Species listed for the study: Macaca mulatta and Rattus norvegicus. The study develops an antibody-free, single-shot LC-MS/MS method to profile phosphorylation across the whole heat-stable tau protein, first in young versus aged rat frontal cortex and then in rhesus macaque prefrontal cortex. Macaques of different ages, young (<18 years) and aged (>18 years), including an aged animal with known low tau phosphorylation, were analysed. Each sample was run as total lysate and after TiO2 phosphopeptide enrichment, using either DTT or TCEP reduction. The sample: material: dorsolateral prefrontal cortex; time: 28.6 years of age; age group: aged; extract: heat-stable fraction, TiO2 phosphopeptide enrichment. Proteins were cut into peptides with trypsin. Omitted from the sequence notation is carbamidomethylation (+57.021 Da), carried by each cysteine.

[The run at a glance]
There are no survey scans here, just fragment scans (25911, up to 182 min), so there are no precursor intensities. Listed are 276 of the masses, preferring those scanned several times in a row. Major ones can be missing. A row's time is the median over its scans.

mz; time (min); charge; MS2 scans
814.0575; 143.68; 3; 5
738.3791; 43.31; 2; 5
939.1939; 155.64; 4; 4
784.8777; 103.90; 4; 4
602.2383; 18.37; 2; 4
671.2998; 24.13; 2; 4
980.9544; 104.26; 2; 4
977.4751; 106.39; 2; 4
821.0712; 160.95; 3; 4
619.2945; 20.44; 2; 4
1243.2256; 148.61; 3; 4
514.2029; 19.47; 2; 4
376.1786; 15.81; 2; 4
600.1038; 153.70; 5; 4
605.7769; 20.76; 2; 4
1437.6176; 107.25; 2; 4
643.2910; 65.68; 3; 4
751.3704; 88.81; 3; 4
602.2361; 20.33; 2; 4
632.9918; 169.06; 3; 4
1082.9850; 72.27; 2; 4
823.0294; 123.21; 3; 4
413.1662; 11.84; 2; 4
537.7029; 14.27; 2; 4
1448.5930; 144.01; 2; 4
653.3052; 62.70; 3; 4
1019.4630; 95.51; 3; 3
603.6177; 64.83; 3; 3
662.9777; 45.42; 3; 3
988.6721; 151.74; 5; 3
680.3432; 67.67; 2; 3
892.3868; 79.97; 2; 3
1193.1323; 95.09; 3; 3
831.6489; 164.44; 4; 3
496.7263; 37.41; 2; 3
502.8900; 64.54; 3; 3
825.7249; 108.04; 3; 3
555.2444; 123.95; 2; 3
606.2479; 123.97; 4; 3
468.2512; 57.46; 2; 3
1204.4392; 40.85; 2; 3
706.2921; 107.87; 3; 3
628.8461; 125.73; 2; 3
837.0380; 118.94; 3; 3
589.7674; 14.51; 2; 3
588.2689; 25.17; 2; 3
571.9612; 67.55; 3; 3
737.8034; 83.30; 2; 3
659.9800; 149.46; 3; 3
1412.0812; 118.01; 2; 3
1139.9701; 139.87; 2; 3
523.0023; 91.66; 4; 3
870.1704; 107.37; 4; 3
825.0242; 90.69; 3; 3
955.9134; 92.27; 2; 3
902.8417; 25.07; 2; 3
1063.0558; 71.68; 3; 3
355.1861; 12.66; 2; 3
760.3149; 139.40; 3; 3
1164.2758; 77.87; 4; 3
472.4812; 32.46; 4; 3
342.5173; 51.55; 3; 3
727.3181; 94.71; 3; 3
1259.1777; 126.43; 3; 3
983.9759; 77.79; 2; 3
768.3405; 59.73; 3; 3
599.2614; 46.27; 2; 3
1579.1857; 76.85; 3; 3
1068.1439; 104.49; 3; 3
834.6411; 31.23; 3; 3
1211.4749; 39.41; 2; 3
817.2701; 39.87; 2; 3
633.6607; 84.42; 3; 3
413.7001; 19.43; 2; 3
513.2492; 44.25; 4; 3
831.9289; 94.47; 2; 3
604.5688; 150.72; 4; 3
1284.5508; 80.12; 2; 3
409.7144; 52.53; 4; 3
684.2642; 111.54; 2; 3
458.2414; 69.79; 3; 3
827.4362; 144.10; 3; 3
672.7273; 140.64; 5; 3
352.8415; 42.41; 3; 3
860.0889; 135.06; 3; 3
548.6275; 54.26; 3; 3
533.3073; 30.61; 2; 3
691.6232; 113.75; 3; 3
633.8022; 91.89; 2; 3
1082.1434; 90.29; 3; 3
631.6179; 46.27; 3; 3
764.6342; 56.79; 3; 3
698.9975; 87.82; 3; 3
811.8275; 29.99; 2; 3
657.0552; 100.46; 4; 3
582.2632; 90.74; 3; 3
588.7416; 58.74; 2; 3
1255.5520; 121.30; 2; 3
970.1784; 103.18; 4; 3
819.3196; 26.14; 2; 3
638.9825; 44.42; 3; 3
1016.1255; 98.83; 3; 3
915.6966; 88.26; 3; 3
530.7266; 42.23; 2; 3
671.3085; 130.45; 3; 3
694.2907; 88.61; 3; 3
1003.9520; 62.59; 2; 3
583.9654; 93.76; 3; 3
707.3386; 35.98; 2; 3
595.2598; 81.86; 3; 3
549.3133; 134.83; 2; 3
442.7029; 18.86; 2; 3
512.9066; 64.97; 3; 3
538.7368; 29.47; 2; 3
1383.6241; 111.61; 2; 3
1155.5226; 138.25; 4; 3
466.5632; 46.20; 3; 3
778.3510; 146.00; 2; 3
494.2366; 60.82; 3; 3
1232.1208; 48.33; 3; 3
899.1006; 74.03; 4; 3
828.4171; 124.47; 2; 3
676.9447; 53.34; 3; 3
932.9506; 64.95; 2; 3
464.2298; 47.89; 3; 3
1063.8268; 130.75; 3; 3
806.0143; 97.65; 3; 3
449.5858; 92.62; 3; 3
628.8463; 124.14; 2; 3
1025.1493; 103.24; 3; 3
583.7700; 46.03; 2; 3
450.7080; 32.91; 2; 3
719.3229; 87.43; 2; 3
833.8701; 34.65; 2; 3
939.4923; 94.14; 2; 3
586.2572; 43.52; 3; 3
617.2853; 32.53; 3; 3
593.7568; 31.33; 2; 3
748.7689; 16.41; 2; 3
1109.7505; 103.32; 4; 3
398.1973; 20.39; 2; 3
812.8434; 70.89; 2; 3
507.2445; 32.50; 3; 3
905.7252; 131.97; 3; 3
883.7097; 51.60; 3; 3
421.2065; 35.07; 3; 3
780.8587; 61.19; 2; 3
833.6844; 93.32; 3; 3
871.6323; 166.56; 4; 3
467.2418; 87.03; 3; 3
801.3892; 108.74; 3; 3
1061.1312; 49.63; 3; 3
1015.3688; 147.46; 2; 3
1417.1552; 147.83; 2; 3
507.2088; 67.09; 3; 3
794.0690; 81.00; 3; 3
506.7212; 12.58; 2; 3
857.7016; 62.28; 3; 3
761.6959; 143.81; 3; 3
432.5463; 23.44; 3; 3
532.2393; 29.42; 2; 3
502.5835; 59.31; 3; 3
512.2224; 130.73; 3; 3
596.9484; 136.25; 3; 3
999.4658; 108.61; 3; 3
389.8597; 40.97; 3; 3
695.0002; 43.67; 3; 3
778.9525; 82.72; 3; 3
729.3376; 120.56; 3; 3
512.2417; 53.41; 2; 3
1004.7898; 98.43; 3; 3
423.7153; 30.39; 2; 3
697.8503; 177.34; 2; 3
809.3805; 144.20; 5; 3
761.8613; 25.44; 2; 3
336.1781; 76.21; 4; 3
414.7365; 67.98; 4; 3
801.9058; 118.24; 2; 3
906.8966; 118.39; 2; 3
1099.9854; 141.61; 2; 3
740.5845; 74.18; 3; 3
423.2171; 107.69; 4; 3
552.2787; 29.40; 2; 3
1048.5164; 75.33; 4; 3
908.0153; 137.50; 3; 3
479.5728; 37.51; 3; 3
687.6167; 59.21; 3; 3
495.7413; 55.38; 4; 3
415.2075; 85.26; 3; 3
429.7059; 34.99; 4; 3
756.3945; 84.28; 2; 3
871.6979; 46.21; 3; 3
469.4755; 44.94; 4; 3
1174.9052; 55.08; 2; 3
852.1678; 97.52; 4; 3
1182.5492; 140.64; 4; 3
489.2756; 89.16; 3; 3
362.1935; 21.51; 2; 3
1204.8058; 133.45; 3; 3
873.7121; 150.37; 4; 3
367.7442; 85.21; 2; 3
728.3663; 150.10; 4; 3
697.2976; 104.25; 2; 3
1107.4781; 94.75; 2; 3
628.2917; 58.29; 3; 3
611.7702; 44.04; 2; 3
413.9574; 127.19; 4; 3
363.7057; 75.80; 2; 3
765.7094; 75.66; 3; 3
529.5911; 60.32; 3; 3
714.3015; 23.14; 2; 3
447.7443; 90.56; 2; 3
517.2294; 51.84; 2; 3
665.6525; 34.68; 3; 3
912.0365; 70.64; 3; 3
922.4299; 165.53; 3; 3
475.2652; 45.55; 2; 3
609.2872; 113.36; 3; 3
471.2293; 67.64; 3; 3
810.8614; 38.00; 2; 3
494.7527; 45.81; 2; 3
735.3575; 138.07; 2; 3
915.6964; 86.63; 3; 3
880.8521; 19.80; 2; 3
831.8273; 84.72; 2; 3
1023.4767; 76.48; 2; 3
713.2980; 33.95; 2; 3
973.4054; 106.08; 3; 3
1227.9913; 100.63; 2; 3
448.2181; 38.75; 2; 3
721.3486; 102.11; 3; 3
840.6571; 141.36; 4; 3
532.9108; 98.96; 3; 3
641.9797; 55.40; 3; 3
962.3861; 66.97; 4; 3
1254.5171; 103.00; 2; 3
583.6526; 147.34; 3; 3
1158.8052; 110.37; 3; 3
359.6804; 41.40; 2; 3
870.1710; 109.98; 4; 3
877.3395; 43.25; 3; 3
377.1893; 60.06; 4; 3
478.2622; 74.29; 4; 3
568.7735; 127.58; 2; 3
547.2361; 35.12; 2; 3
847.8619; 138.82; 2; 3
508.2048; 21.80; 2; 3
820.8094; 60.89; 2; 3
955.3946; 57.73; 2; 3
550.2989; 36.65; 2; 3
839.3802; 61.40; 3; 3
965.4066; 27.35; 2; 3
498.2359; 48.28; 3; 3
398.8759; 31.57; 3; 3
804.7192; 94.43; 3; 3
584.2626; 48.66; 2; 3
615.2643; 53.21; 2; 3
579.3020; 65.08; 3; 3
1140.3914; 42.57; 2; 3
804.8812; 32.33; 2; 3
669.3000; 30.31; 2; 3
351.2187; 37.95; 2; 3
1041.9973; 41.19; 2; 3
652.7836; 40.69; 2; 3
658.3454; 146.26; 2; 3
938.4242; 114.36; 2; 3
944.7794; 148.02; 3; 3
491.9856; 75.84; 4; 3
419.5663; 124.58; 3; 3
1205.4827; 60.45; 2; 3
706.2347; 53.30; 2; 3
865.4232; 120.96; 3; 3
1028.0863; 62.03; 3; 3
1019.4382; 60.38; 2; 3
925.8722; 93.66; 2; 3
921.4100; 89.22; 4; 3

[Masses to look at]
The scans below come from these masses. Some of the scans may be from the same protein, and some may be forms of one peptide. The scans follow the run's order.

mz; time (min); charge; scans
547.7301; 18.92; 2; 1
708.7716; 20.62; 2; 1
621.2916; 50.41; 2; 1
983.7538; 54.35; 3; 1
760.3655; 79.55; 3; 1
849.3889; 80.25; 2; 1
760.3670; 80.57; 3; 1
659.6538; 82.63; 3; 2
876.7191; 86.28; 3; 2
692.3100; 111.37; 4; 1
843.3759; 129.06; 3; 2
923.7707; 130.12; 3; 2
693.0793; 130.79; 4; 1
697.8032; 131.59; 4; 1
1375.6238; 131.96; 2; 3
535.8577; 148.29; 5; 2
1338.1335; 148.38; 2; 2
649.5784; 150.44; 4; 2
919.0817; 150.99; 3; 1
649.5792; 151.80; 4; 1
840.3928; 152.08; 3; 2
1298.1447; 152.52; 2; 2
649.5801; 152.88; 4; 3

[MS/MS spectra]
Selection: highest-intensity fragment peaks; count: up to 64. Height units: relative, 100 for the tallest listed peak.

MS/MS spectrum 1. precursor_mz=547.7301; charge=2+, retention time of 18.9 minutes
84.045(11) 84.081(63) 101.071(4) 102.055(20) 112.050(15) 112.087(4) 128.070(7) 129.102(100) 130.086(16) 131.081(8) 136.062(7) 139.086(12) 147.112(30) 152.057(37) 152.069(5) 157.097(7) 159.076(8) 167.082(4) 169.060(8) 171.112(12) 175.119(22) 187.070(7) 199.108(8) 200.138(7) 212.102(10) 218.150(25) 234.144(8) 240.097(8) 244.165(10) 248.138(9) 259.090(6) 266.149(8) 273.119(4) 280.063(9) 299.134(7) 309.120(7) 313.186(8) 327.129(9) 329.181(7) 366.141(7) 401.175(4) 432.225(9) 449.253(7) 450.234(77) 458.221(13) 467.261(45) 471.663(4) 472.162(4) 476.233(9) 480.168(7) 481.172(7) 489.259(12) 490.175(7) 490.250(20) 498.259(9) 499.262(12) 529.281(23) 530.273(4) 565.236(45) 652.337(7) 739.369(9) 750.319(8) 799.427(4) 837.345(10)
What it could be:
- EGASGQPGS[Phospho]PK - 99%
From: TNFAIP3-interacting protein 1 (TNIP1, A0A1D5Q572)
Matched peaks: 129.102 = y(1)-H2O | 84.081 = imm. K-NH3 | 467.261 = y(5)-H3PO4 | 565.236 = y(5) | 147.112 = y(1) | 102.055 = a(1) | 130.086 = y(1)-NH3 | 84.045 = imm. E-H2O | 244.165 = y(2) | 837.345 = y(8) | 327.129 = b(4)-H2O | 739.369 = y(8)-H3PO4 | 159.076 = a(2) | 240.097 = b(3)-H2O | 169.060 = b(2)-H2O | 750.319 = y(7) | 313.186 = y(3)-H3PO4 | 652.337 = y(7)-H3PO4 | 187.070 = b(2) | 101.071 = imm. Q | 273.119 = internal SGQ

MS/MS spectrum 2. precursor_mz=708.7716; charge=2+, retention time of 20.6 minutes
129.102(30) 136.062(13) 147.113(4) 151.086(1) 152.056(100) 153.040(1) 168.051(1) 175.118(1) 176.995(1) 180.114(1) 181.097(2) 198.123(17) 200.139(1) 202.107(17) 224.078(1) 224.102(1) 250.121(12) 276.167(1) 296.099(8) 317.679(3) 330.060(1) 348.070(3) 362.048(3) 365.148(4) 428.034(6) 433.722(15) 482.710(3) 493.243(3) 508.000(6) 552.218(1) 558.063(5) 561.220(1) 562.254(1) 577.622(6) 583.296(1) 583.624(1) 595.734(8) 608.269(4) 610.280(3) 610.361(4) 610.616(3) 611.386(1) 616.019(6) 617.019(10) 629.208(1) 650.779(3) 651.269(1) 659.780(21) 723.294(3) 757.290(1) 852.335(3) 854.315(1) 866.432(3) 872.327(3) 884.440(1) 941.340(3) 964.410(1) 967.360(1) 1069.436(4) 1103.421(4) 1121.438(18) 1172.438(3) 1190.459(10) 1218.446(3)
What it could be: none found

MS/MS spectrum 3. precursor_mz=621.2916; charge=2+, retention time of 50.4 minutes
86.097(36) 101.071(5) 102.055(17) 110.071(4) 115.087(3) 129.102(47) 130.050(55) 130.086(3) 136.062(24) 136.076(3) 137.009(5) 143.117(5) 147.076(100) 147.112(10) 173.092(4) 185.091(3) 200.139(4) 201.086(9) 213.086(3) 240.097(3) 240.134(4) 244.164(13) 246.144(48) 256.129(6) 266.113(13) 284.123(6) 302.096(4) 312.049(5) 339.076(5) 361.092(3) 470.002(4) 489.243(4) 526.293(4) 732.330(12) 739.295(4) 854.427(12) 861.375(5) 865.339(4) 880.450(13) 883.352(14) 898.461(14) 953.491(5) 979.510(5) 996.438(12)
What it could be:
- KQTS[Phospho]VDSGIVQ - 65%
- KQT[Phospho]SVDSGIVQ - 30%
From: Dedicator of cytokinesis protein 1 (EGK_20171, G7N1D6)
Matched peaks (top candidate): 147.076 = y(1) | 130.050 = y(1)-NH3 | 246.144 = y(2) | 86.097 = imm. L/I | 883.352 = b(8) | 898.461 = b(9)-H3PO4 | 996.438 = b(9) | 101.071 = imm. Q | 865.339 = b(8)-H2O | 739.295 = b(6) | 526.293 = b(5)-H3PO4 | 240.134 = b(2)-NH3

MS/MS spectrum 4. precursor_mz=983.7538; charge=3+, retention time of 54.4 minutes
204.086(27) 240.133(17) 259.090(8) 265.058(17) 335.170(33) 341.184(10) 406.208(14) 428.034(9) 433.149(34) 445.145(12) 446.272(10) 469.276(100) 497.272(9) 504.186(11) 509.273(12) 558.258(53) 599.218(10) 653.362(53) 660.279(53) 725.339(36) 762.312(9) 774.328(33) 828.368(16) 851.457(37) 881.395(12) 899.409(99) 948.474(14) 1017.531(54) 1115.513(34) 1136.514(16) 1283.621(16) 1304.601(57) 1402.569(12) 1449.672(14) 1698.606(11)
What it could be:
- ASDEKEPAAPAS[Phospho]PAPS[Phospho]PAPS[Phospho]PTPSPPQK - 85%
From: MAP7 domain containing 1 (MAP7D1, A0A5F7Z8M9)
Matched peaks: 469.276 = y(4) | 899.409 = b(9) | 1304.601 = b(14)-H3PO4 | 1017.531 = y(10)-H3PO4 | 660.279 = b(6) | 653.362 = y(6) | 558.258 = y(10)++ | 851.457 = y(8) | 725.339 = y(14)-H3PO4++ | 433.149 = internal PAS[Phospho]P | 1115.513 = y(10) | 774.328 = y(14)++ | 265.058 = internal S[Phospho]P | 240.133 = internal PAA | 828.368 = b(8) | 1283.621 = y(12) | 1136.514 = b(12)-H3PO4 | 1449.672 = y(14)-H3PO4 | 1402.569 = b(14) | 509.273 = y(10)-H3PO4++ | 881.395 = b(9)-H2O | 504.186 = internal PAS[Phospho]PA

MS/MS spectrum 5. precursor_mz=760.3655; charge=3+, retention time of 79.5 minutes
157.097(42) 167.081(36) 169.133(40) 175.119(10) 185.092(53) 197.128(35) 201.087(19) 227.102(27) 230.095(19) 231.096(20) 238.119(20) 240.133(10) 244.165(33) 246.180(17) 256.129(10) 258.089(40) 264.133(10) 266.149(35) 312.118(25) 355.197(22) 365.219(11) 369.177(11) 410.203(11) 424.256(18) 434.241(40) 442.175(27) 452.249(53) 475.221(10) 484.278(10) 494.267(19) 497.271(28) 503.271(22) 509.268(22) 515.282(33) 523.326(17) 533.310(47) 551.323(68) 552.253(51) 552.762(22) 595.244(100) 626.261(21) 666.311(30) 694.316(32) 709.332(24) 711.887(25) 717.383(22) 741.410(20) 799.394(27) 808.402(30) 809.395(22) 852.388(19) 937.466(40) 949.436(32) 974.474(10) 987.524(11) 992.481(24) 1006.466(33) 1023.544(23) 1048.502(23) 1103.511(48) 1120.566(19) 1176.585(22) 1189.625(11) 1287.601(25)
What it could be:
- VPPASVPCPSPSPGPSAVPSS[Phospho]PK - 85%
- VPPASVPCPSPSPGPSAVPS[Phospho]SPK - 10%
From: BAG family molecular chaperone regulator 3 (BAG3, H9ZFL5)
Matched peaks (top candidate): 595.244 = y(5) | 551.323 = b(6) | 452.249 = b(5) | 185.092 = internal PS | 552.253 = y(11)++ | 1103.511 = y(11) | 533.310 = b(6)-H2O | 157.097 = y(3)-H3PO4++ | 258.089 = internal PC | 434.241 = b(5)-H2O | 169.133 = a(2) | 167.081 = internal PS-H2O | 197.128 = b(2) | 266.149 = internal PPA | 244.165 = y(2) | 1006.466 = y(10) | 694.316 = y(6) | 949.436 = y(9) | 808.402 = b(8) | 497.271 = y(5)-H3PO4 | 442.175 = internal PCPS | 1287.601 = y(13) | 992.481 = b(10) | 1176.585 = b(12) | 503.271 = y(11)-H3PO4++ | 509.268 = internal PGPSAV | 355.197 = internal PASV | 626.261 = internal PCPSPS | 238.119 = internal PAS-H2O | 230.095 = internal PC-CO | 852.388 = y(8) | 424.256 = a(5) | 523.326 = a(6) | 369.177 = internal PSPS | 410.203 = internal PGPSA | 1189.625 = y(13)-H3PO4 | 365.219 = b(4) | 256.129 = internal PAS | 974.474 = b(10)-H2O | 475.221 = y(9)++

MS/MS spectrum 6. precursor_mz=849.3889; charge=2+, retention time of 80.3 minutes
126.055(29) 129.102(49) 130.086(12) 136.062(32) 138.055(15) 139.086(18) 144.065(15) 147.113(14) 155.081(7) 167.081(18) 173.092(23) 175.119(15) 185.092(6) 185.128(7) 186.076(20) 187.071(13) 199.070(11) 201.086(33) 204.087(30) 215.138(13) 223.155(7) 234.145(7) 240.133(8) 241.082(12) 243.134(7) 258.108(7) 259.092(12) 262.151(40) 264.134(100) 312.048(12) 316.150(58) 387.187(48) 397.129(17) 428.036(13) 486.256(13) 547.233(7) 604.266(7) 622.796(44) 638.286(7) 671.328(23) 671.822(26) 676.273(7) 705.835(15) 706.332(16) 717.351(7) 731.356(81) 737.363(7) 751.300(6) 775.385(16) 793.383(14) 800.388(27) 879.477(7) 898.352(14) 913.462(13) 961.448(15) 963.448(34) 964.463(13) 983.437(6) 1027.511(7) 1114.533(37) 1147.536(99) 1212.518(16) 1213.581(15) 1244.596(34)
What it could be:
- SDLAVSNIS[Phospho]PPSTDSK - 99%
From: Chromosome 8 C8orf34 homolog (C8H8orf34, F6PZZ6)
Matched peaks: 731.356 = y(7) | 316.150 = b(3) | 129.102 = y(1)-H2O | 387.187 = b(4) | 1114.533 = y(11)-H3PO4 | 800.388 = precursor-H3PO4++ | 1212.518 = y(11) | 147.113 = y(1) | 898.352 = y(8) | 486.256 = b(5) | 913.462 = y(9)-H3PO4 | 130.086 = y(1)-NH3 | 1027.511 = y(10)-H3PO4 | 234.145 = y(2)

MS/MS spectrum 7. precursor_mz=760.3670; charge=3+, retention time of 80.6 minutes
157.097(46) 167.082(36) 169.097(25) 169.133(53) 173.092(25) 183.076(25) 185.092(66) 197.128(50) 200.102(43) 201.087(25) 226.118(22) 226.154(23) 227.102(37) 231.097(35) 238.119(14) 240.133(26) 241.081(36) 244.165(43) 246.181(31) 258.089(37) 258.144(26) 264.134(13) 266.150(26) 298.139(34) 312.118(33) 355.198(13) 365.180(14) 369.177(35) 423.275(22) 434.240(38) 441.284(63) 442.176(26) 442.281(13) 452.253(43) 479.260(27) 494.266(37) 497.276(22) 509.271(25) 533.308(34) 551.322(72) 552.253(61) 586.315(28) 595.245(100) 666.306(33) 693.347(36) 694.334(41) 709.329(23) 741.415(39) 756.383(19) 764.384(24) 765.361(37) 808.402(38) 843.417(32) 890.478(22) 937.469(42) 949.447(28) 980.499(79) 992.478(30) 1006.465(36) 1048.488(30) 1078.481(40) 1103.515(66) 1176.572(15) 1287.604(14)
The same precursor as scan 5. Recurring here: that scan's b(12), y(2), y(5), y(9), y(10), y(11), y(11)++ and y(13).
What it could be:
- VPPASVPCPSPSPGPSAVPSS[Phospho]PK - 80%
- VPPASVPCPSPSPGPSAVPS[Phospho]SPK - 15%
From: BAG family molecular chaperone regulator 3 (BAG3, H9ZFL5)
Matched peaks (top candidate): 595.245 = y(5) | 551.322 = b(6) | 1103.515 = y(11) | 552.253 = y(11)++ | 169.133 = a(2) | 197.128 = b(2) | 157.097 = y(3)-H3PO4++ | 244.165 = y(2) | 452.253 = b(5) | 434.240 = b(5)-H2O | 808.402 = b(8) | 765.361 = y(7) | 1006.465 = y(10) | 369.177 = internal PSPS | 533.308 = b(6)-H2O | 992.478 = b(10) | 949.447 = y(9) | 240.133 = internal ASV-H2O | 258.144 = internal ASV | 266.150 = internal PPA | 442.176 = internal PCPS | 509.271 = internal PGPSAV | 226.154 = y(2)-H2O | 497.276 = y(5)-H3PO4 | 1176.572 = b(12) | 1287.604 = y(13) | 355.198 = internal PASV

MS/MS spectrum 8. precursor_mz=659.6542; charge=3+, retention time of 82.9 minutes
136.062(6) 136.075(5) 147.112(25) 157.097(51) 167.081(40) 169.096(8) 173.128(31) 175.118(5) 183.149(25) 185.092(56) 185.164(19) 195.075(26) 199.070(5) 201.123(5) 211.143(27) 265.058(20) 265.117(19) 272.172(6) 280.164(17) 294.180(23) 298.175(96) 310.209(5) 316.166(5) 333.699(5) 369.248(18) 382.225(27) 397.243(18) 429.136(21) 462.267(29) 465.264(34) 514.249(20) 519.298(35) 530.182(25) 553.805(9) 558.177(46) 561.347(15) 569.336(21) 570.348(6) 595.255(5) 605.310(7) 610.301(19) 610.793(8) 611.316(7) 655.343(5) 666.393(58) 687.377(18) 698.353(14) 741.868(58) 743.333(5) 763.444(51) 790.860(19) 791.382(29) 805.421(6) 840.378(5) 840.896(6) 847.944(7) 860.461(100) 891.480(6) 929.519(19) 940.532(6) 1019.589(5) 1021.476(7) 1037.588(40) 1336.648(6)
What it could be:
- SPLVSSSDS[Phospho]PPRPQPAFK - 98%
From: Reticulon (RTN4, F6UZQ6)
Matched peaks: 298.175 = b(3) | 741.868 = y(14)-H3PO4++ | 185.092 = b(2) | 157.097 = a(2) | 167.081 = b(2)-H2O | 1037.588 = y(9) | 519.298 = y(9)++ | 462.267 = y(4) | 211.143 = internal PL | 183.149 = internal PL-CO | 147.112 = y(1) | 294.180 = y(2) | 265.058 = internal S[Phospho]P | 790.860 = y(14)++ | 687.377 = y(6) | 397.243 = b(4) | 369.248 = a(4) | 280.164 = b(3)-H2O | 698.353 = y(13)-H3PO4++ | 553.805 = y(10)-H3PO4++ | 169.096 = internal PA | 611.316 = y(11)-H3PO4++ | 847.944 = y(16)-H3PO4++ | 940.532 = y(8) | 310.209 = internal PLV | 316.166 = internal PAF

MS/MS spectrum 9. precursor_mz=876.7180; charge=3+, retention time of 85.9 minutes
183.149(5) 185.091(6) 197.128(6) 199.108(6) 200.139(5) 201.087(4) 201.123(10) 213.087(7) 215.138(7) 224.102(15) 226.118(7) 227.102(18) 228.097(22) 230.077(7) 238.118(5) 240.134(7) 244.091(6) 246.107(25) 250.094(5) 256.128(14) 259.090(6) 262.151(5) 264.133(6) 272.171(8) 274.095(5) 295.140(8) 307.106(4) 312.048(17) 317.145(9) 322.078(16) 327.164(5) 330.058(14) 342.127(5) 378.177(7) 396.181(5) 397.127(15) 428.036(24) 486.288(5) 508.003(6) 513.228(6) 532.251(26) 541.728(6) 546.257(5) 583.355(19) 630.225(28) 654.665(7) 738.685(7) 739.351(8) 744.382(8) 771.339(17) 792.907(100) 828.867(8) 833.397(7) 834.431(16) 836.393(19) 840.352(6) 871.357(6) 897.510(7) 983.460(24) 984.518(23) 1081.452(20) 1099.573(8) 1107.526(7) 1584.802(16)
What it could be:
- TSGAPGS[Phospho]PQT[Phospho]PPGPHDSGGSLPLTPR - 90%
From: HEXIM P-TEFb complex subunit 2 (HEXIM2, A0A5F8A9M9)
Matched peaks: 792.907 = y(16)++ | 246.107 = b(3) | 228.097 = b(3)-H2O | 583.355 = y(5) | 322.078 = internal PGS[Phospho] | 1584.802 = y(16) | 834.431 = y(17)-H3PO4++ | 317.145 = b(4) | 744.382 = y(15)++ | 272.171 = y(2) | 1099.573 = y(11) | 897.510 = y(9) | 226.118 = internal GAP | 1107.526 = y(22)-H3PO4++

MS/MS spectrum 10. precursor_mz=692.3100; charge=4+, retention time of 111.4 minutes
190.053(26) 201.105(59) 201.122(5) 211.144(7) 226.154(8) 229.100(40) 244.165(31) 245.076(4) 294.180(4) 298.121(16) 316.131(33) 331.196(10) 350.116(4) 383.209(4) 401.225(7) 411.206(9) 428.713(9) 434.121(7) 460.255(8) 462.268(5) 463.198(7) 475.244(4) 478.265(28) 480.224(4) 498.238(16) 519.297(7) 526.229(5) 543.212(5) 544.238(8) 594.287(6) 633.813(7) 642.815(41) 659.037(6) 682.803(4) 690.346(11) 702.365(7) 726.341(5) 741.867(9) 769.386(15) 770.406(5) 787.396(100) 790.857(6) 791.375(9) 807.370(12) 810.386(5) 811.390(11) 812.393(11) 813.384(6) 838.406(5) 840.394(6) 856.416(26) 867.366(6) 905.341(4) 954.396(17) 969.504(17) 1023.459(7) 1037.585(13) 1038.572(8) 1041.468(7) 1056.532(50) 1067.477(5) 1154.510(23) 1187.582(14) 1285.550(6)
Compared with scan 8, the neutral mass is about 789.27 Da heavier. Shared peaks include that scan's y(2), y(4), y(9), y(9)++ and y(14)++.
What it could be:
- [Acetyl]-M[Oxidation]EDLDQSPLVSSSDS[Phospho]PPRPQPAFK - 55%
- [Acetyl]-M[Oxidation]EDLDQSPLVSSS[Phospho]DSPPRPQPAFK - 15%
- [Acetyl]-M[Oxidation]EDLDQSPLVSS[Phospho]SDSPPRPQPAFK - 10%
- [Acetyl]-M[Oxidation]EDLDQSPLVS[Phospho]SSDSPPRPQPAFK - 10%
From: Reticulon (RTN4, F6UZQ6)
Matched peaks (top candidate): 190.053 = b(1) | 1037.585 = y(9) | 741.867 = y(14)-H3PO4++ | 519.297 = y(9)++ | 1023.459 = b(9)-CH4SO | 434.121 = b(3) | 594.287 = y(10)-NH3++ | 840.394 = y(15)++ | 790.857 = y(14)++ | 462.268 = y(4) | 294.180 = y(2)

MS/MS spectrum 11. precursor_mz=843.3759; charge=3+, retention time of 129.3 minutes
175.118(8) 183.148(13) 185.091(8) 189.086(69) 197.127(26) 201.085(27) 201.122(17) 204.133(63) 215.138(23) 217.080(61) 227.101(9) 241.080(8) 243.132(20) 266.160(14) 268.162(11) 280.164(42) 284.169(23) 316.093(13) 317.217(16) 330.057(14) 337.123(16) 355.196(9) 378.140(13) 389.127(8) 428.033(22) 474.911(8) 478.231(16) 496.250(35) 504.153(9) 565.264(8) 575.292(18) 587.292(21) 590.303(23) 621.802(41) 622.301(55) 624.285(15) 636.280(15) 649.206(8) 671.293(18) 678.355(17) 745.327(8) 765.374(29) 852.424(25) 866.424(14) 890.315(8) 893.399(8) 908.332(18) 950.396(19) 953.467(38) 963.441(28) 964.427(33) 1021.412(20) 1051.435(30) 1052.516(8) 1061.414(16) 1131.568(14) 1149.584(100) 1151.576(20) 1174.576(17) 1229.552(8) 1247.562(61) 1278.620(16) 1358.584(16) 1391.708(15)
What it could be:
- SEGDDYSATLLEPVTSSLS[Phospho]PDHK - 98%
From: PALM2 and AKAP2 fusion (PALM2AKAP2, F7C0F7)
Matched peaks: 1149.584 = y(11)-H3PO4 | 189.086 = a(2) | 1247.562 = y(11) | 217.080 = b(2) | 953.467 = y(9)-H3PO4 | 496.250 = y(4) | 1051.435 = y(9) | 765.374 = y(7)-H3PO4 | 197.127 = internal PV | 852.424 = y(15)++ | 215.138 = internal TL | 284.169 = y(2) | 243.132 = internal LE | 1021.412 = b(10)-H2O | 950.396 = y(8) | 575.292 = y(11)-H3PO4++ | 908.332 = b(9)-H2O | 201.122 = internal VT | 678.355 = y(6)-H3PO4 | 478.231 = y(4)-H2O | 1278.620 = y(12)-H3PO4 | 1358.584 = y(12)-H2O | 624.285 = y(11)++ | 1391.708 = y(13)-H3PO4 | 266.160 = y(2)-H2O | 378.140 = internal LS[Phospho]P | 227.101 = internal EP | 504.153 = b(5) | 1229.552 = y(11)-H2O | 649.206 = b(6)-H2O | 1052.516 = y(10)-H3PO4 | 389.127 = b(4) | 565.264 = y(5)-H3PO4

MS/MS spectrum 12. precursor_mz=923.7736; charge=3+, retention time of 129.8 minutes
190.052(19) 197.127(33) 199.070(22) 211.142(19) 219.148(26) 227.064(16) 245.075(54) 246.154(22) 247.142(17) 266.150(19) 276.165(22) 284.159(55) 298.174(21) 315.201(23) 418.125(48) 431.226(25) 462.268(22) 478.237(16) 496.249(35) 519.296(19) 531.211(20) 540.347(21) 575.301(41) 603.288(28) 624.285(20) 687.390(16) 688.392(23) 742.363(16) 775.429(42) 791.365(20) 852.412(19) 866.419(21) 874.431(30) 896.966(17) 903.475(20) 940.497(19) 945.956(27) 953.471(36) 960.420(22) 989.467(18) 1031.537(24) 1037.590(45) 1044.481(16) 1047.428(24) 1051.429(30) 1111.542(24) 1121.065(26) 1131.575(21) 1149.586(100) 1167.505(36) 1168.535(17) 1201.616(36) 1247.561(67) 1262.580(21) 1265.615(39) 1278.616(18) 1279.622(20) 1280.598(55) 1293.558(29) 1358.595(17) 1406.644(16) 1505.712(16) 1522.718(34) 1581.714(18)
Compared with scan 11, this peptide measures about 241.19 Da heavier. Recurring here: that scan's y(4), y(11), y(11)++ and y(15)++.
What it could be:
- LKSEGDDYSATLLEPVTSSLS[Phospho]PDHK - 65%
- LKSEGDDYSATLLEPVTSS[Phospho]LSPDHK - 15%
- LKSEGDDYSATLLEPVTS[Phospho]SLSPDHK - 5%
From: PALM2 and AKAP2 fusion (PALM2AKAP2, F7C0F7)
Matched peaks (top candidate): 1149.586 = y(11)-H3PO4 | 1247.561 = y(11) | 1280.598 = b(12) | 575.301 = y(11)-H3PO4++ | 1167.505 = b(11) | 953.471 = y(9)-H3PO4 | 496.249 = y(4) | 1522.718 = b(14) | 1262.580 = b(12)-H2O | 298.174 = internal PVT | 1279.622 = y(12)-H3PO4 13C | 624.285 = y(11)++ | 852.412 = y(15)++ | 1278.616 = y(12)-H3PO4 | 1358.595 = y(12)-H2O | 478.237 = y(4)-H2O

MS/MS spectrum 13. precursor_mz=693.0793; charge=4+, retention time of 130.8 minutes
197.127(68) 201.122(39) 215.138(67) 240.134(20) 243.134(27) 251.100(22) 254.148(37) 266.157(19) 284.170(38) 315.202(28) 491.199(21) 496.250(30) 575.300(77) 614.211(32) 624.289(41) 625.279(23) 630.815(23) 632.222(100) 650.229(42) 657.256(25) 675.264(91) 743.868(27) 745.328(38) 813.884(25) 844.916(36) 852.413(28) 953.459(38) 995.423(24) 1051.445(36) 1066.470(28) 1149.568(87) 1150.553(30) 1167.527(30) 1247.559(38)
What it could be:
- LKSEGDDYSATLLEPVTSSLS[Phospho]PDHK - 50%
- LKSEGDDYSATLLEPVTS[Phospho]SLSPDHK - 20%
- LKSEGDDYSATLLEPVTSS[Phospho]LSPDHK - 15%
- LKSEGDDYSATLLEPVT[Phospho]SSLSPDHK - 5%
From: PALM2 and AKAP2 fusion (PALM2AKAP2, F7C0F7)
Matched peaks (top candidate): 1149.568 = y(11)-H3PO4 | 575.300 = y(11)-H3PO4++ | 624.289 = y(11)++ | 953.459 = y(9)-H3PO4 | 1247.559 = y(11) | 284.170 = y(2) | 745.328 = b(7) | 1051.445 = y(9) | 496.250 = y(4) | 1167.527 = b(11) | 852.413 = y(15)++ | 1066.470 = b(10) | 995.423 = b(9)

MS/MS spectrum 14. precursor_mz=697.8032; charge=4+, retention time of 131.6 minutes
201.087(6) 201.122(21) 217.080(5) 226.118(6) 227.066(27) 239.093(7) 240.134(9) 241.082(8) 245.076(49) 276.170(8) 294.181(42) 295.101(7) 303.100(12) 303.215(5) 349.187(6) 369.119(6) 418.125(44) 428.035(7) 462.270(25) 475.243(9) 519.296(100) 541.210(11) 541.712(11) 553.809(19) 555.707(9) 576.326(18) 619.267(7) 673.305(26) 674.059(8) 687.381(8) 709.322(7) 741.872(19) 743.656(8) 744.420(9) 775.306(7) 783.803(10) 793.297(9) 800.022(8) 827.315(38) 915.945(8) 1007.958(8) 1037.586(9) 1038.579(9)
Compared with scan 8, the neutral mass is about 811.24 Da heavier. The peaks in common include that scan's y(2), y(4), y(6), y(9) and y(9)++.
What it could be:
- MEDLDQS[Phospho]PLVSSSDS[Phospho]PPRPQPAFK - 80%
From: Reticulon (RTN4, F6UZQ6), if the peptide is right
Matched peaks: 519.296 = y(9)++ | 294.181 = y(2) | 673.305 = precursor-H3PO4++++ | 462.270 = y(4) | 553.809 = y(10)-H3PO4++ | 741.872 = y(14)-H3PO4++ | 576.326 = internal PPRPQ | 1037.586 = y(9) | 687.381 = y(6) | 276.170 = y(2)-H2O

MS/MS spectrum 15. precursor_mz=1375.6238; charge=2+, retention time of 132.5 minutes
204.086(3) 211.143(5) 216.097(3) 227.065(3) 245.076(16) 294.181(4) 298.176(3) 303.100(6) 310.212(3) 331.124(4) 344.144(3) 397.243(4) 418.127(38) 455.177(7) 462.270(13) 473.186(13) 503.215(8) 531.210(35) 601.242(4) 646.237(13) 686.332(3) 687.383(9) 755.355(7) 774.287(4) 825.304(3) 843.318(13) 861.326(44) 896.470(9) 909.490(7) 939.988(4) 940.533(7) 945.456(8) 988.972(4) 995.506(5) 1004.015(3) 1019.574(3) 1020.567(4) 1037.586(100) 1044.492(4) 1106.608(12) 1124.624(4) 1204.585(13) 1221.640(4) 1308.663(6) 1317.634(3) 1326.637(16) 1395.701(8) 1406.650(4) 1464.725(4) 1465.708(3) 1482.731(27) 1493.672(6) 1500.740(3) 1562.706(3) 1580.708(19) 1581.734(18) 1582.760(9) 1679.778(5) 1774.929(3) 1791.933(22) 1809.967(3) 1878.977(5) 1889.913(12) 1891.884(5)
Compared with scan 8, the neutral mass is about 773.29 Da heavier. The peaks in common include that scan's y(2), y(4), y(6), y(8) and y(9).
What it could be:
- [Acetyl]-MEDLDQSPLVSSSDS[Phospho]PPRPQPAFK - 99%
From: Reticulon (RTN4, F6UZQ6)
Matched peaks: 1037.586 = y(9) | 861.326 = b(7) | 418.127 = b(3) | 531.210 = b(4) | 1482.731 = y(14)-H3PO4 | 1791.933 = y(17)-H3PO4 | 1580.708 = y(14) | 1326.637 = precursor-H3PO4++ | 245.076 = internal ED | 1204.585 = y(10) | 462.270 = y(4) | 646.237 = b(5) | 843.318 = b(7)-H2O | 473.186 = internal EDLD | 1889.913 = y(17) | 1106.608 = y(10)-H3PO4 | 687.383 = y(6) | 896.470 = y(17)-H3PO4++ | 1395.701 = y(13)-H3PO4 | 503.215 = a(4) | 945.456 = y(17)++ | 940.533 = y(8) | 303.100 = b(2) | 1308.663 = y(12)-H3PO4 | 1493.672 = y(13) | 1679.778 = y(15) | 1878.977 = y(18)-H3PO4 | 211.143 = internal PL | 397.243 = internal SPLV | 294.181 = y(2) | 939.988 = y(18)-H3PO4++ | 988.972 = y(18)++ | 1406.650 = y(12) | 1044.492 = y(19)-NH3++ | 1221.640 = y(11)-H3PO4 | 1020.567 = y(9)-NH3 | 331.124 = internal DQS | 216.097 = internal QS | 1562.706 = y(14)-H2O | 298.176 = internal SPL | 310.212 = internal PLV | 227.065 = internal ED-H2O | 344.144 = internal DLD | 1004.015 = y(19)-H3PO4++

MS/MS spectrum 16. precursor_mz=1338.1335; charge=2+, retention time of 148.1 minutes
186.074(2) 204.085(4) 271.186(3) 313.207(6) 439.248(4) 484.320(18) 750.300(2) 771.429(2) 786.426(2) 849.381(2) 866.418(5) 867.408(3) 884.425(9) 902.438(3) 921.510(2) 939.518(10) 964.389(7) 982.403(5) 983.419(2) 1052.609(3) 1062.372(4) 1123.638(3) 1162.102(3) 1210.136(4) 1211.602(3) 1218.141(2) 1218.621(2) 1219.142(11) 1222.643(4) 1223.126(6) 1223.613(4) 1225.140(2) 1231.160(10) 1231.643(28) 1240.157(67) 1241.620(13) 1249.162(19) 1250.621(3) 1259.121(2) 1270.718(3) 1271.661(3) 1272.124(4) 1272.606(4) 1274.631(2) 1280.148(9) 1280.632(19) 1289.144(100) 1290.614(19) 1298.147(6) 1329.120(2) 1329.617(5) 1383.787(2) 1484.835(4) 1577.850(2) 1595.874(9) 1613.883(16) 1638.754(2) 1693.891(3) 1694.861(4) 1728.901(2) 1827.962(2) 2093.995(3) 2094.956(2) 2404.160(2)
What it could be:
- RRGS[Phospho]S[Phospho]GSVDETLFALPAASEPVIR - 45%
- RRGS[Phospho]SGS[Phospho]VDETLFALPAASEPVIR - 40%
- RRGSS[Phospho]GS[Phospho]VDETLFALPAASEPVIR - 15%
From: Reticulon (RTN4, F6UZQ6)
Matched peaks (top candidate): 1289.144 = precursor-H3PO4++ | 484.320 = y(4) | 1613.883 = y(15) | 939.518 = y(9) | 1595.874 = y(15)-H2O | 964.389 = b(9)-H3PO4 | 313.207 = b(2) | 1329.617 = precursor-NH3++ | 439.248 = b(4)-H3PO4 | 1062.372 = b(9) | 1484.835 = y(14) | 1123.638 = y(11) | 1052.609 = y(10) | 750.300 = b(7)-H3PO4 | 1638.754 = b(15)-H3PO4 | 1827.962 = y(17) | 1728.901 = y(16) | 1383.787 = y(13) | 1329.120 = precursor-H2O++ | 921.510 = y(9)-H2O | 771.429 = y(7)

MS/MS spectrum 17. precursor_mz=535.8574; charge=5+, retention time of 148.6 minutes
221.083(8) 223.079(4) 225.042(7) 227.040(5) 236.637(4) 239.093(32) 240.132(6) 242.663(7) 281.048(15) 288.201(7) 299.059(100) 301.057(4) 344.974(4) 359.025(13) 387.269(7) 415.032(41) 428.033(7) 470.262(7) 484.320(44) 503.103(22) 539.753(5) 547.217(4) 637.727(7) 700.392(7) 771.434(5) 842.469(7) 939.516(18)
What it could be:
- RRGS[Phospho]SGS[Phospho]VDETLFALPAASEPVIR - 25%
- RRGSS[Phospho]GS[Phospho]VDETLFALPAASEPVIR - 25%
- RRGS[Phospho]S[Phospho]GSVDETLFALPAASEPVIR - 25%
- RRGSSGS[Phospho]VDET[Phospho]LFALPAASEPVIR - 5%
From: Reticulon (RTN4, F6UZQ6), if the peptide is right
Matched peaks (top candidate): 484.320 = y(4) | 939.516 = y(9) | 470.262 = y(9)++ | 842.469 = y(8) | 637.727 = b(11)-H2O++ | 288.201 = y(2) | 387.269 = y(3) | 242.663 = y(4)++ | 700.392 = y(6) | 240.132 = internal PAA | 771.434 = y(7) | 547.217 = b(10)-H3PO4++

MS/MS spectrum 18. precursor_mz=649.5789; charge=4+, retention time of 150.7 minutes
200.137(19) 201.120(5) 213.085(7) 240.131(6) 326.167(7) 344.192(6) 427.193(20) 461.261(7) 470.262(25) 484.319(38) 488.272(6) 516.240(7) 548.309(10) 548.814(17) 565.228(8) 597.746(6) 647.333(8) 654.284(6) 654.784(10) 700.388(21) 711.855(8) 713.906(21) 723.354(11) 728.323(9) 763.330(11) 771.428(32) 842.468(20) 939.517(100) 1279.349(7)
What it could be:
- RRGSSGSVDET[Phospho]LFALPAASEPVIR - 50%
- RRGSSGS[Phospho]VDETLFALPAASEPVIR - 15%
- RRGS[Phospho]SGSVDETLFALPAASEPVIR - 10%
- RRGSS[Phospho]GSVDETLFALPAASEPVIR - 10%
From: Reticulon (RTN4, F6UZQ6)
Matched peaks (top candidate): 939.517 = y(9) | 484.319 = y(4) | 771.428 = y(7) | 470.262 = y(9)++ | 700.388 = y(6) | 842.468 = y(8) | 763.330 = b(14)-H2O++ | 723.354 = b(14)-H3PO4++ | 654.784 = b(12)-H2O++ 13C | 326.167 = internal EPV | 516.240 = b(10)++ | 461.261 = y(9)-H2O++ | 654.284 = b(12)-H2O++ | 597.746 = b(11)-H2O++ | 240.131 = internal PAA

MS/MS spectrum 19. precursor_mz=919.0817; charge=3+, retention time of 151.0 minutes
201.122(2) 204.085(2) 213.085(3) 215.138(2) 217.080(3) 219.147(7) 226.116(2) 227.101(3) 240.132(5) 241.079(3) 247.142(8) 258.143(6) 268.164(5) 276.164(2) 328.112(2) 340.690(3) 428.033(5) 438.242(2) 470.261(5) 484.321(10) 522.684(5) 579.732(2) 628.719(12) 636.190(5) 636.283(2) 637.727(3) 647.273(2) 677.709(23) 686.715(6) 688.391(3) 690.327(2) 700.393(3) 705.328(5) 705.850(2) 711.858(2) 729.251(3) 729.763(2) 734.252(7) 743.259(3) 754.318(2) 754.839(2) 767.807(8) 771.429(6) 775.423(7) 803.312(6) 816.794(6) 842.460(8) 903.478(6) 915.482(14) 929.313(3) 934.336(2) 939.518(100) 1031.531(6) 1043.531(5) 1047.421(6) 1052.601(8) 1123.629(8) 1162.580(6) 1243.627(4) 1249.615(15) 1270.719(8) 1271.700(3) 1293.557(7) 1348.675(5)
What it could be:
- RRGS[Phospho]S[Phospho]GS[Phospho]VDETLFALPAASEPVIR - 80%
From: Reticulon (RTN4, F6UZQ6), if the peptide is right
Matched peaks: 939.518 = y(9) | 677.709 = b(11)-H2O++ | 484.321 = y(4) | 767.807 = b(13)-H3PO4++ | 1052.601 = y(10) | 1123.629 = y(11) | 842.460 = y(8) | 734.252 = b(12)-H2O++ | 771.429 = y(7) | 686.715 = b(11)++ | 803.312 = b(14)-H3PO4++ | 816.794 = b(13)++ | 470.261 = y(9)++ | 636.190 = b(10)++ | 522.684 = b(9)-H3PO4++ | 240.132 = internal PAA | 637.727 = b(11)-H3PO4++ | 227.101 = internal EP | 217.080 = internal SE | 743.259 = b(12)++ | 700.393 = y(6) | 215.138 = internal TL

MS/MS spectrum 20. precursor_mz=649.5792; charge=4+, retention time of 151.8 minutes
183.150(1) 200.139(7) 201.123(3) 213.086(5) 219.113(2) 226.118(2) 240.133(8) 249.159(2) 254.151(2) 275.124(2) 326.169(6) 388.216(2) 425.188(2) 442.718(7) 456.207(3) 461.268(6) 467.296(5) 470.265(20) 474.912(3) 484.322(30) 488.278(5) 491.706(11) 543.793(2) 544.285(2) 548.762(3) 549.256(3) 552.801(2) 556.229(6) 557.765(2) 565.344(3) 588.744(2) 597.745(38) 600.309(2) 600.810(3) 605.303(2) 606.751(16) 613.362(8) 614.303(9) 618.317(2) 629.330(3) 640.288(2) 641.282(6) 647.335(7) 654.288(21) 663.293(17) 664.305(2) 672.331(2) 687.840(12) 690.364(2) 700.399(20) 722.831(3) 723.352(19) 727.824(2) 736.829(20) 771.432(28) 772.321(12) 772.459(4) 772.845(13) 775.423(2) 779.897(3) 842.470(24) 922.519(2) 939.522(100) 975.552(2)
What it could be:
- RRGSSGS[Phospho]VDETLFALPAASEPVIR - 55%
- RRGS[Phospho]SGSVDETLFALPAASEPVIR - 20%
- RRGSS[Phospho]GSVDETLFALPAASEPVIR - 20%
From: Reticulon (RTN4, F6UZQ6)
Matched peaks (top candidate): 939.522 = y(9) | 597.745 = b(11)-H2O++ | 484.322 = y(4) | 771.432 = y(7) | 842.470 = y(8) | 654.288 = b(12)-H2O++ | 736.829 = b(13)++ | 470.265 = y(9)++ | 700.399 = y(6) | 723.352 = b(14)-H3PO4++ | 663.293 = b(12)++ | 606.751 = b(11)++ | 687.840 = b(13)-H3PO4++ | 491.706 = b(9)++ | 614.303 = b(12)-H3PO4++ | 240.133 = internal PAA | 613.362 = y(5) | 442.718 = b(9)-H3PO4++ | 326.169 = internal EPV | 556.229 = b(10)++ | 467.296 = y(4)-NH3 | 456.207 = internal PAASE | 779.897 = b(15)-H3PO4++ | 425.188 = b(8)-H2O++ | 557.765 = b(11)-H3PO4++ | 219.113 = internal FA | 727.824 = b(13)-H2O++

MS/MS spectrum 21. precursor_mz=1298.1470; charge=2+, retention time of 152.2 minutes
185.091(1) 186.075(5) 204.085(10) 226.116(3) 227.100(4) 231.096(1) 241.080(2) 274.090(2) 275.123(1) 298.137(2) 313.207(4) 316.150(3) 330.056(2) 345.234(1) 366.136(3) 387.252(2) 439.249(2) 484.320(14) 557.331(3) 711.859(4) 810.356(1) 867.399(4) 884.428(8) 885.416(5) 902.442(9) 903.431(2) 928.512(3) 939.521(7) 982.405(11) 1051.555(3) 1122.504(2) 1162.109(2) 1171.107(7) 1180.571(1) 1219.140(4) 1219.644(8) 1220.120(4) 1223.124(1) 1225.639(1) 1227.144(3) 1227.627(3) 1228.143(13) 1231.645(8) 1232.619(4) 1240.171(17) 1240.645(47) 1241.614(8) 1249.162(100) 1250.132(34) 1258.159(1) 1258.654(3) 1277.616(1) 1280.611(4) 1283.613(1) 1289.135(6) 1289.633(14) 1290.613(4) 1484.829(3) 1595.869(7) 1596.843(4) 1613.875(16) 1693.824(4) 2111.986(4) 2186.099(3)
What it could be:
- RRGS[Phospho]SGSVDETLFALPAASEPVIR - 45%
- RRGSS[Phospho]GSVDETLFALPAASEPVIR - 20%
- RRGSSGS[Phospho]VDETLFALPAASEPVIR - 20%
From: Reticulon (RTN4, F6UZQ6)
Matched peaks (top candidate): 1249.162 = precursor-H3PO4++ | 1613.875 = y(15) | 484.320 = y(4) | 1289.633 = precursor-NH3++ | 982.405 = b(9) | 884.428 = b(9)-H3PO4 | 1595.869 = y(15)-H2O | 939.521 = y(9) | 1171.107 = y(23)-H3PO4++ | 1289.135 = precursor-H2O++ | 227.100 = internal EP | 313.207 = b(2) | 1220.120 = y(23)++ | 1596.843 = y(15)-NH3 | 2111.986 = b(20) | 1484.829 = y(14) | 1227.627 = b(12)-H3PO4 | 1162.109 = b(23)-H3PO4++ | 439.249 = b(4)-H3PO4 | 231.096 = internal ET

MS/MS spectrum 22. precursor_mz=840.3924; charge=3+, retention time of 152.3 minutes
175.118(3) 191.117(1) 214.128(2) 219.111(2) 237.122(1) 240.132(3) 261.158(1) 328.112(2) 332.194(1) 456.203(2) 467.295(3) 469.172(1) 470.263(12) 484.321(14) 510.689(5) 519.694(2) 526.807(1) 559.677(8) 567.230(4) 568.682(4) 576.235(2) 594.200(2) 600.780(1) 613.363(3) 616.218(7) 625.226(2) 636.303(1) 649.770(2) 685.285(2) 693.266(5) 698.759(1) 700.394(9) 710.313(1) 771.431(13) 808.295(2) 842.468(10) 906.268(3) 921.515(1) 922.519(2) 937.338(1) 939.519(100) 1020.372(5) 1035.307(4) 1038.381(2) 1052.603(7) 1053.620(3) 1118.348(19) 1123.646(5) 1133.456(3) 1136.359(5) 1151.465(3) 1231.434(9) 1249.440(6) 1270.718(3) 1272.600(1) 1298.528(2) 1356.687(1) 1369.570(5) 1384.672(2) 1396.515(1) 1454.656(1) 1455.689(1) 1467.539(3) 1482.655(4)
What it could be:
- RGS[Phospho]SGS[Phospho]VDETLFALPAASEPVIR - 40%
- RGSS[Phospho]GS[Phospho]VDETLFALPAASEPVIR - 35%
- RGS[Phospho]S[Phospho]GSVDETLFALPAASEPVIR - 25%
From: Reticulon (RTN4, F6UZQ6)
Matched peaks (top candidate): 939.519 = y(9) | 1118.348 = b(10)-H2O | 484.321 = y(4) | 771.431 = y(7) | 470.263 = y(9)++ | 842.468 = y(8) | 700.394 = y(6) | 1231.434 = b(11)-H2O | 559.677 = b(10)-H2O++ | 616.218 = b(11)-H2O++ | 1052.603 = y(10) | 1249.440 = b(11) | 693.266 = b(7)-H3PO4 | 1369.570 = b(13)-H3PO4 | 1136.359 = b(10) | 1123.646 = y(11) | 568.682 = b(10)++ | 1035.307 = b(9) | 1482.655 = b(14)-H3PO4 | 1270.718 = y(12) | 240.132 = internal PAA | 1467.539 = b(13) | 175.118 = y(1) | 906.268 = b(8) | 467.295 = y(4)-NH3 | 613.363 = y(5) | 1151.465 = b(11)-H3PO4 | 519.694 = b(10)-H3PO4++ | 219.111 = internal FA | 808.295 = b(8)-H3PO4 | 594.200 = b(6)-H3PO4 | 214.128 = b(2) | 625.226 = b(11)++ | 649.770 = b(12)-H3PO4++ | 1038.381 = b(10)-H3PO4 | 576.235 = b(11)-H3PO4++ | 456.203 = internal PAASE | 1298.528 = b(12)-H3PO4 | 685.285 = b(13)-H3PO4++ | 921.515 = y(9)-H2O | 937.338 = b(9)-H3PO4 | 698.759 = b(12)++ | 1396.515 = b(12) | 261.158 = internal LF | 191.117 = internal FA-CO | 526.807 = y(10)++ | 469.172 = b(9)-H3PO4++ | 332.194 = internal LFA

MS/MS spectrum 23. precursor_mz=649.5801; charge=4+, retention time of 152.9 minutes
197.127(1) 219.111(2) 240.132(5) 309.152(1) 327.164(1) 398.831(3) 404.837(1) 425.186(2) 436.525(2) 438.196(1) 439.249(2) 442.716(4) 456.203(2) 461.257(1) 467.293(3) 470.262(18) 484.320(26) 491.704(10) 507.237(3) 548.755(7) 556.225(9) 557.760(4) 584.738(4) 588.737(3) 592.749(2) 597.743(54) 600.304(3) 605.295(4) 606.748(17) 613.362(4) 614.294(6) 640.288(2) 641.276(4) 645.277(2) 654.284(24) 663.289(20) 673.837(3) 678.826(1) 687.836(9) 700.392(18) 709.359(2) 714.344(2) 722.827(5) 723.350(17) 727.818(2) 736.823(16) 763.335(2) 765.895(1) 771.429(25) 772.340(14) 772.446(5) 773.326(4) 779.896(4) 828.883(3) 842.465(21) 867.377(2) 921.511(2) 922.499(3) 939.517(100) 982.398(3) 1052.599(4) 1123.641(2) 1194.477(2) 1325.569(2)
What it could be:
- RRGS[Phospho]SGSVDETLFALPAASEPVIR - 40%
- RRGSS[Phospho]GSVDETLFALPAASEPVIR - 30%
- RRGSSGS[Phospho]VDETLFALPAASEPVIR - 30%
From: Reticulon (RTN4, F6UZQ6)
Matched peaks (top candidate): 939.517 = y(9) | 597.743 = b(11)-H2O++ | 484.320 = y(4) | 771.429 = y(7) | 654.284 = b(12)-H2O++ | 842.465 = y(8) | 663.289 = b(12)++ | 470.262 = y(9)++ | 700.392 = y(6) | 723.350 = b(14)-H3PO4++ | 606.748 = b(11)++ | 736.823 = b(13)++ | 772.340 = b(14)++ | 491.704 = b(9)++ | 556.225 = b(10)++ | 687.836 = b(13)-H3PO4++ | 240.132 = internal PAA | 442.716 = b(9)-H3PO4++ | 557.760 = b(11)-H3PO4++ | 613.362 = y(5) | 779.896 = b(15)-H3PO4++ | 1052.599 = y(10) | 467.293 = y(4)-NH3 | 828.883 = b(15)++ | 922.499 = y(9)-NH3 | 507.237 = b(10)-H3PO4++ | 982.398 = b(9) | 1194.477 = b(11)-H2O | 439.249 = b(4)-H3PO4 | 763.335 = b(14)-H2O++ | 456.203 = internal PAASE | 867.377 = b(8) | 727.818 = b(13)-H2O++ | 921.511 = y(9)-H2O | 1325.569 = b(12) | 1123.641 = y(11) | 425.186 = b(8)-H2O++ | 219.111 = internal FA | 461.257 = y(9)-H2O++ | 197.127 = internal PV | 404.837 = b(11)+++ | 327.164 = internal PAAS

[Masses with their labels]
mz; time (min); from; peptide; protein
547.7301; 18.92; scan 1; EGASGQPGS[Phospho]PK; TNIP1
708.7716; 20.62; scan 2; unknown; -
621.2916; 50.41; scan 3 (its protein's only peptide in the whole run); KQTS[Phospho]VDSGIVQ (site uncertain); Dedicator of cytokinesis protein 1 (G7N1D6) (rests on one peptide)
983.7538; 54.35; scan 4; ASDEKEPAAPAS[Phospho]PAPS[Phospho]PAPS[Phospho]PTPSPPQK; MAP7D1
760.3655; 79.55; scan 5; VPPASVPCPSPSPGPSAVPSS[Phospho]PK (site uncertain); BAG3
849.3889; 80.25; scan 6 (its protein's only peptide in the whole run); SDLAVSNIS[Phospho]PPSTDSK; C8H8orf34 (rests on one peptide)
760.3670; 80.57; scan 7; VPPASVPCPSPSPGPSAVPSS[Phospho]PK (site uncertain); BAG3
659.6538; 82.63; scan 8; SPLVSSSDS[Phospho]PPRPQPAFK; RTN4
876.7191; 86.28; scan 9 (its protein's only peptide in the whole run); TSGAPGS[Phospho]PQT[Phospho]PPGPHDSGGSLPLTPR; HEXIM2 (rests on one peptide)
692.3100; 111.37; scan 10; [Acetyl]-M[Oxidation]EDLDQSPLVSSSDS[Phospho]PPRPQPAFK (site uncertain); RTN4
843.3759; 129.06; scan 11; SEGDDYSATLLEPVTSSLS[Phospho]PDHK; PALM2AKAP2
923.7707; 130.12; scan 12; LKSEGDDYSATLLEPVTSSLS[Phospho]PDHK (site uncertain); PALM2AKAP2
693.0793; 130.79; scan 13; LKSEGDDYSATLLEPVTSSLS[Phospho]PDHK (site uncertain); PALM2AKAP2
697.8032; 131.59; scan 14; MEDLDQS[Phospho]PLVSSSDS[Phospho]PPRPQPAFK (uncertain); RTN4, if the peptide is right
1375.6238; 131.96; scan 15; [Acetyl]-MEDLDQSPLVSSSDS[Phospho]PPRPQPAFK; RTN4
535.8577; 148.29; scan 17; RRGS[Phospho]SGS[Phospho]VDETLFALPAASEPVIR (only a guess); RTN4, if the peptide is right
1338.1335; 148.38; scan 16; RRGS[Phospho]S[Phospho]GSVDETLFALPAASEPVIR (site uncertain); RTN4
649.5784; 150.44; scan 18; RRGSSGSVDET[Phospho]LFALPAASEPVIR (site uncertain); RTN4
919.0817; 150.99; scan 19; RRGS[Phospho]S[Phospho]GS[Phospho]VDETLFALPAASEPVIR (uncertain); RTN4, if the peptide is right
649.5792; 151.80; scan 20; RRGSSGS[Phospho]VDETLFALPAASEPVIR (site uncertain); RTN4
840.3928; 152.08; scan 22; RGS[Phospho]SGS[Phospho]VDETLFALPAASEPVIR (site uncertain); RTN4
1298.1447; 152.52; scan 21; RRGS[Phospho]SGSVDETLFALPAASEPVIR (site uncertain); RTN4
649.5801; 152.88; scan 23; RRGS[Phospho]SGSVDETLFALPAASEPVIR (site uncertain); RTN4

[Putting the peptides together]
- Scans 8, 10, 15, 16, 18, 20, 21, 22 and 23: 4 peptides of Reticulon (RTN4, F6UZQ6). These scans cover residues 1-24 and 178-201 of its 1193 residues. Scans 14, 17 and 19 may belong here too.
- Scans 11, 12 and 13: 2 peptides of PALM2 and AKAP2 fusion (PALM2AKAP2, F7C0F7). These scans cover residues 438-462 of its 1328 residues.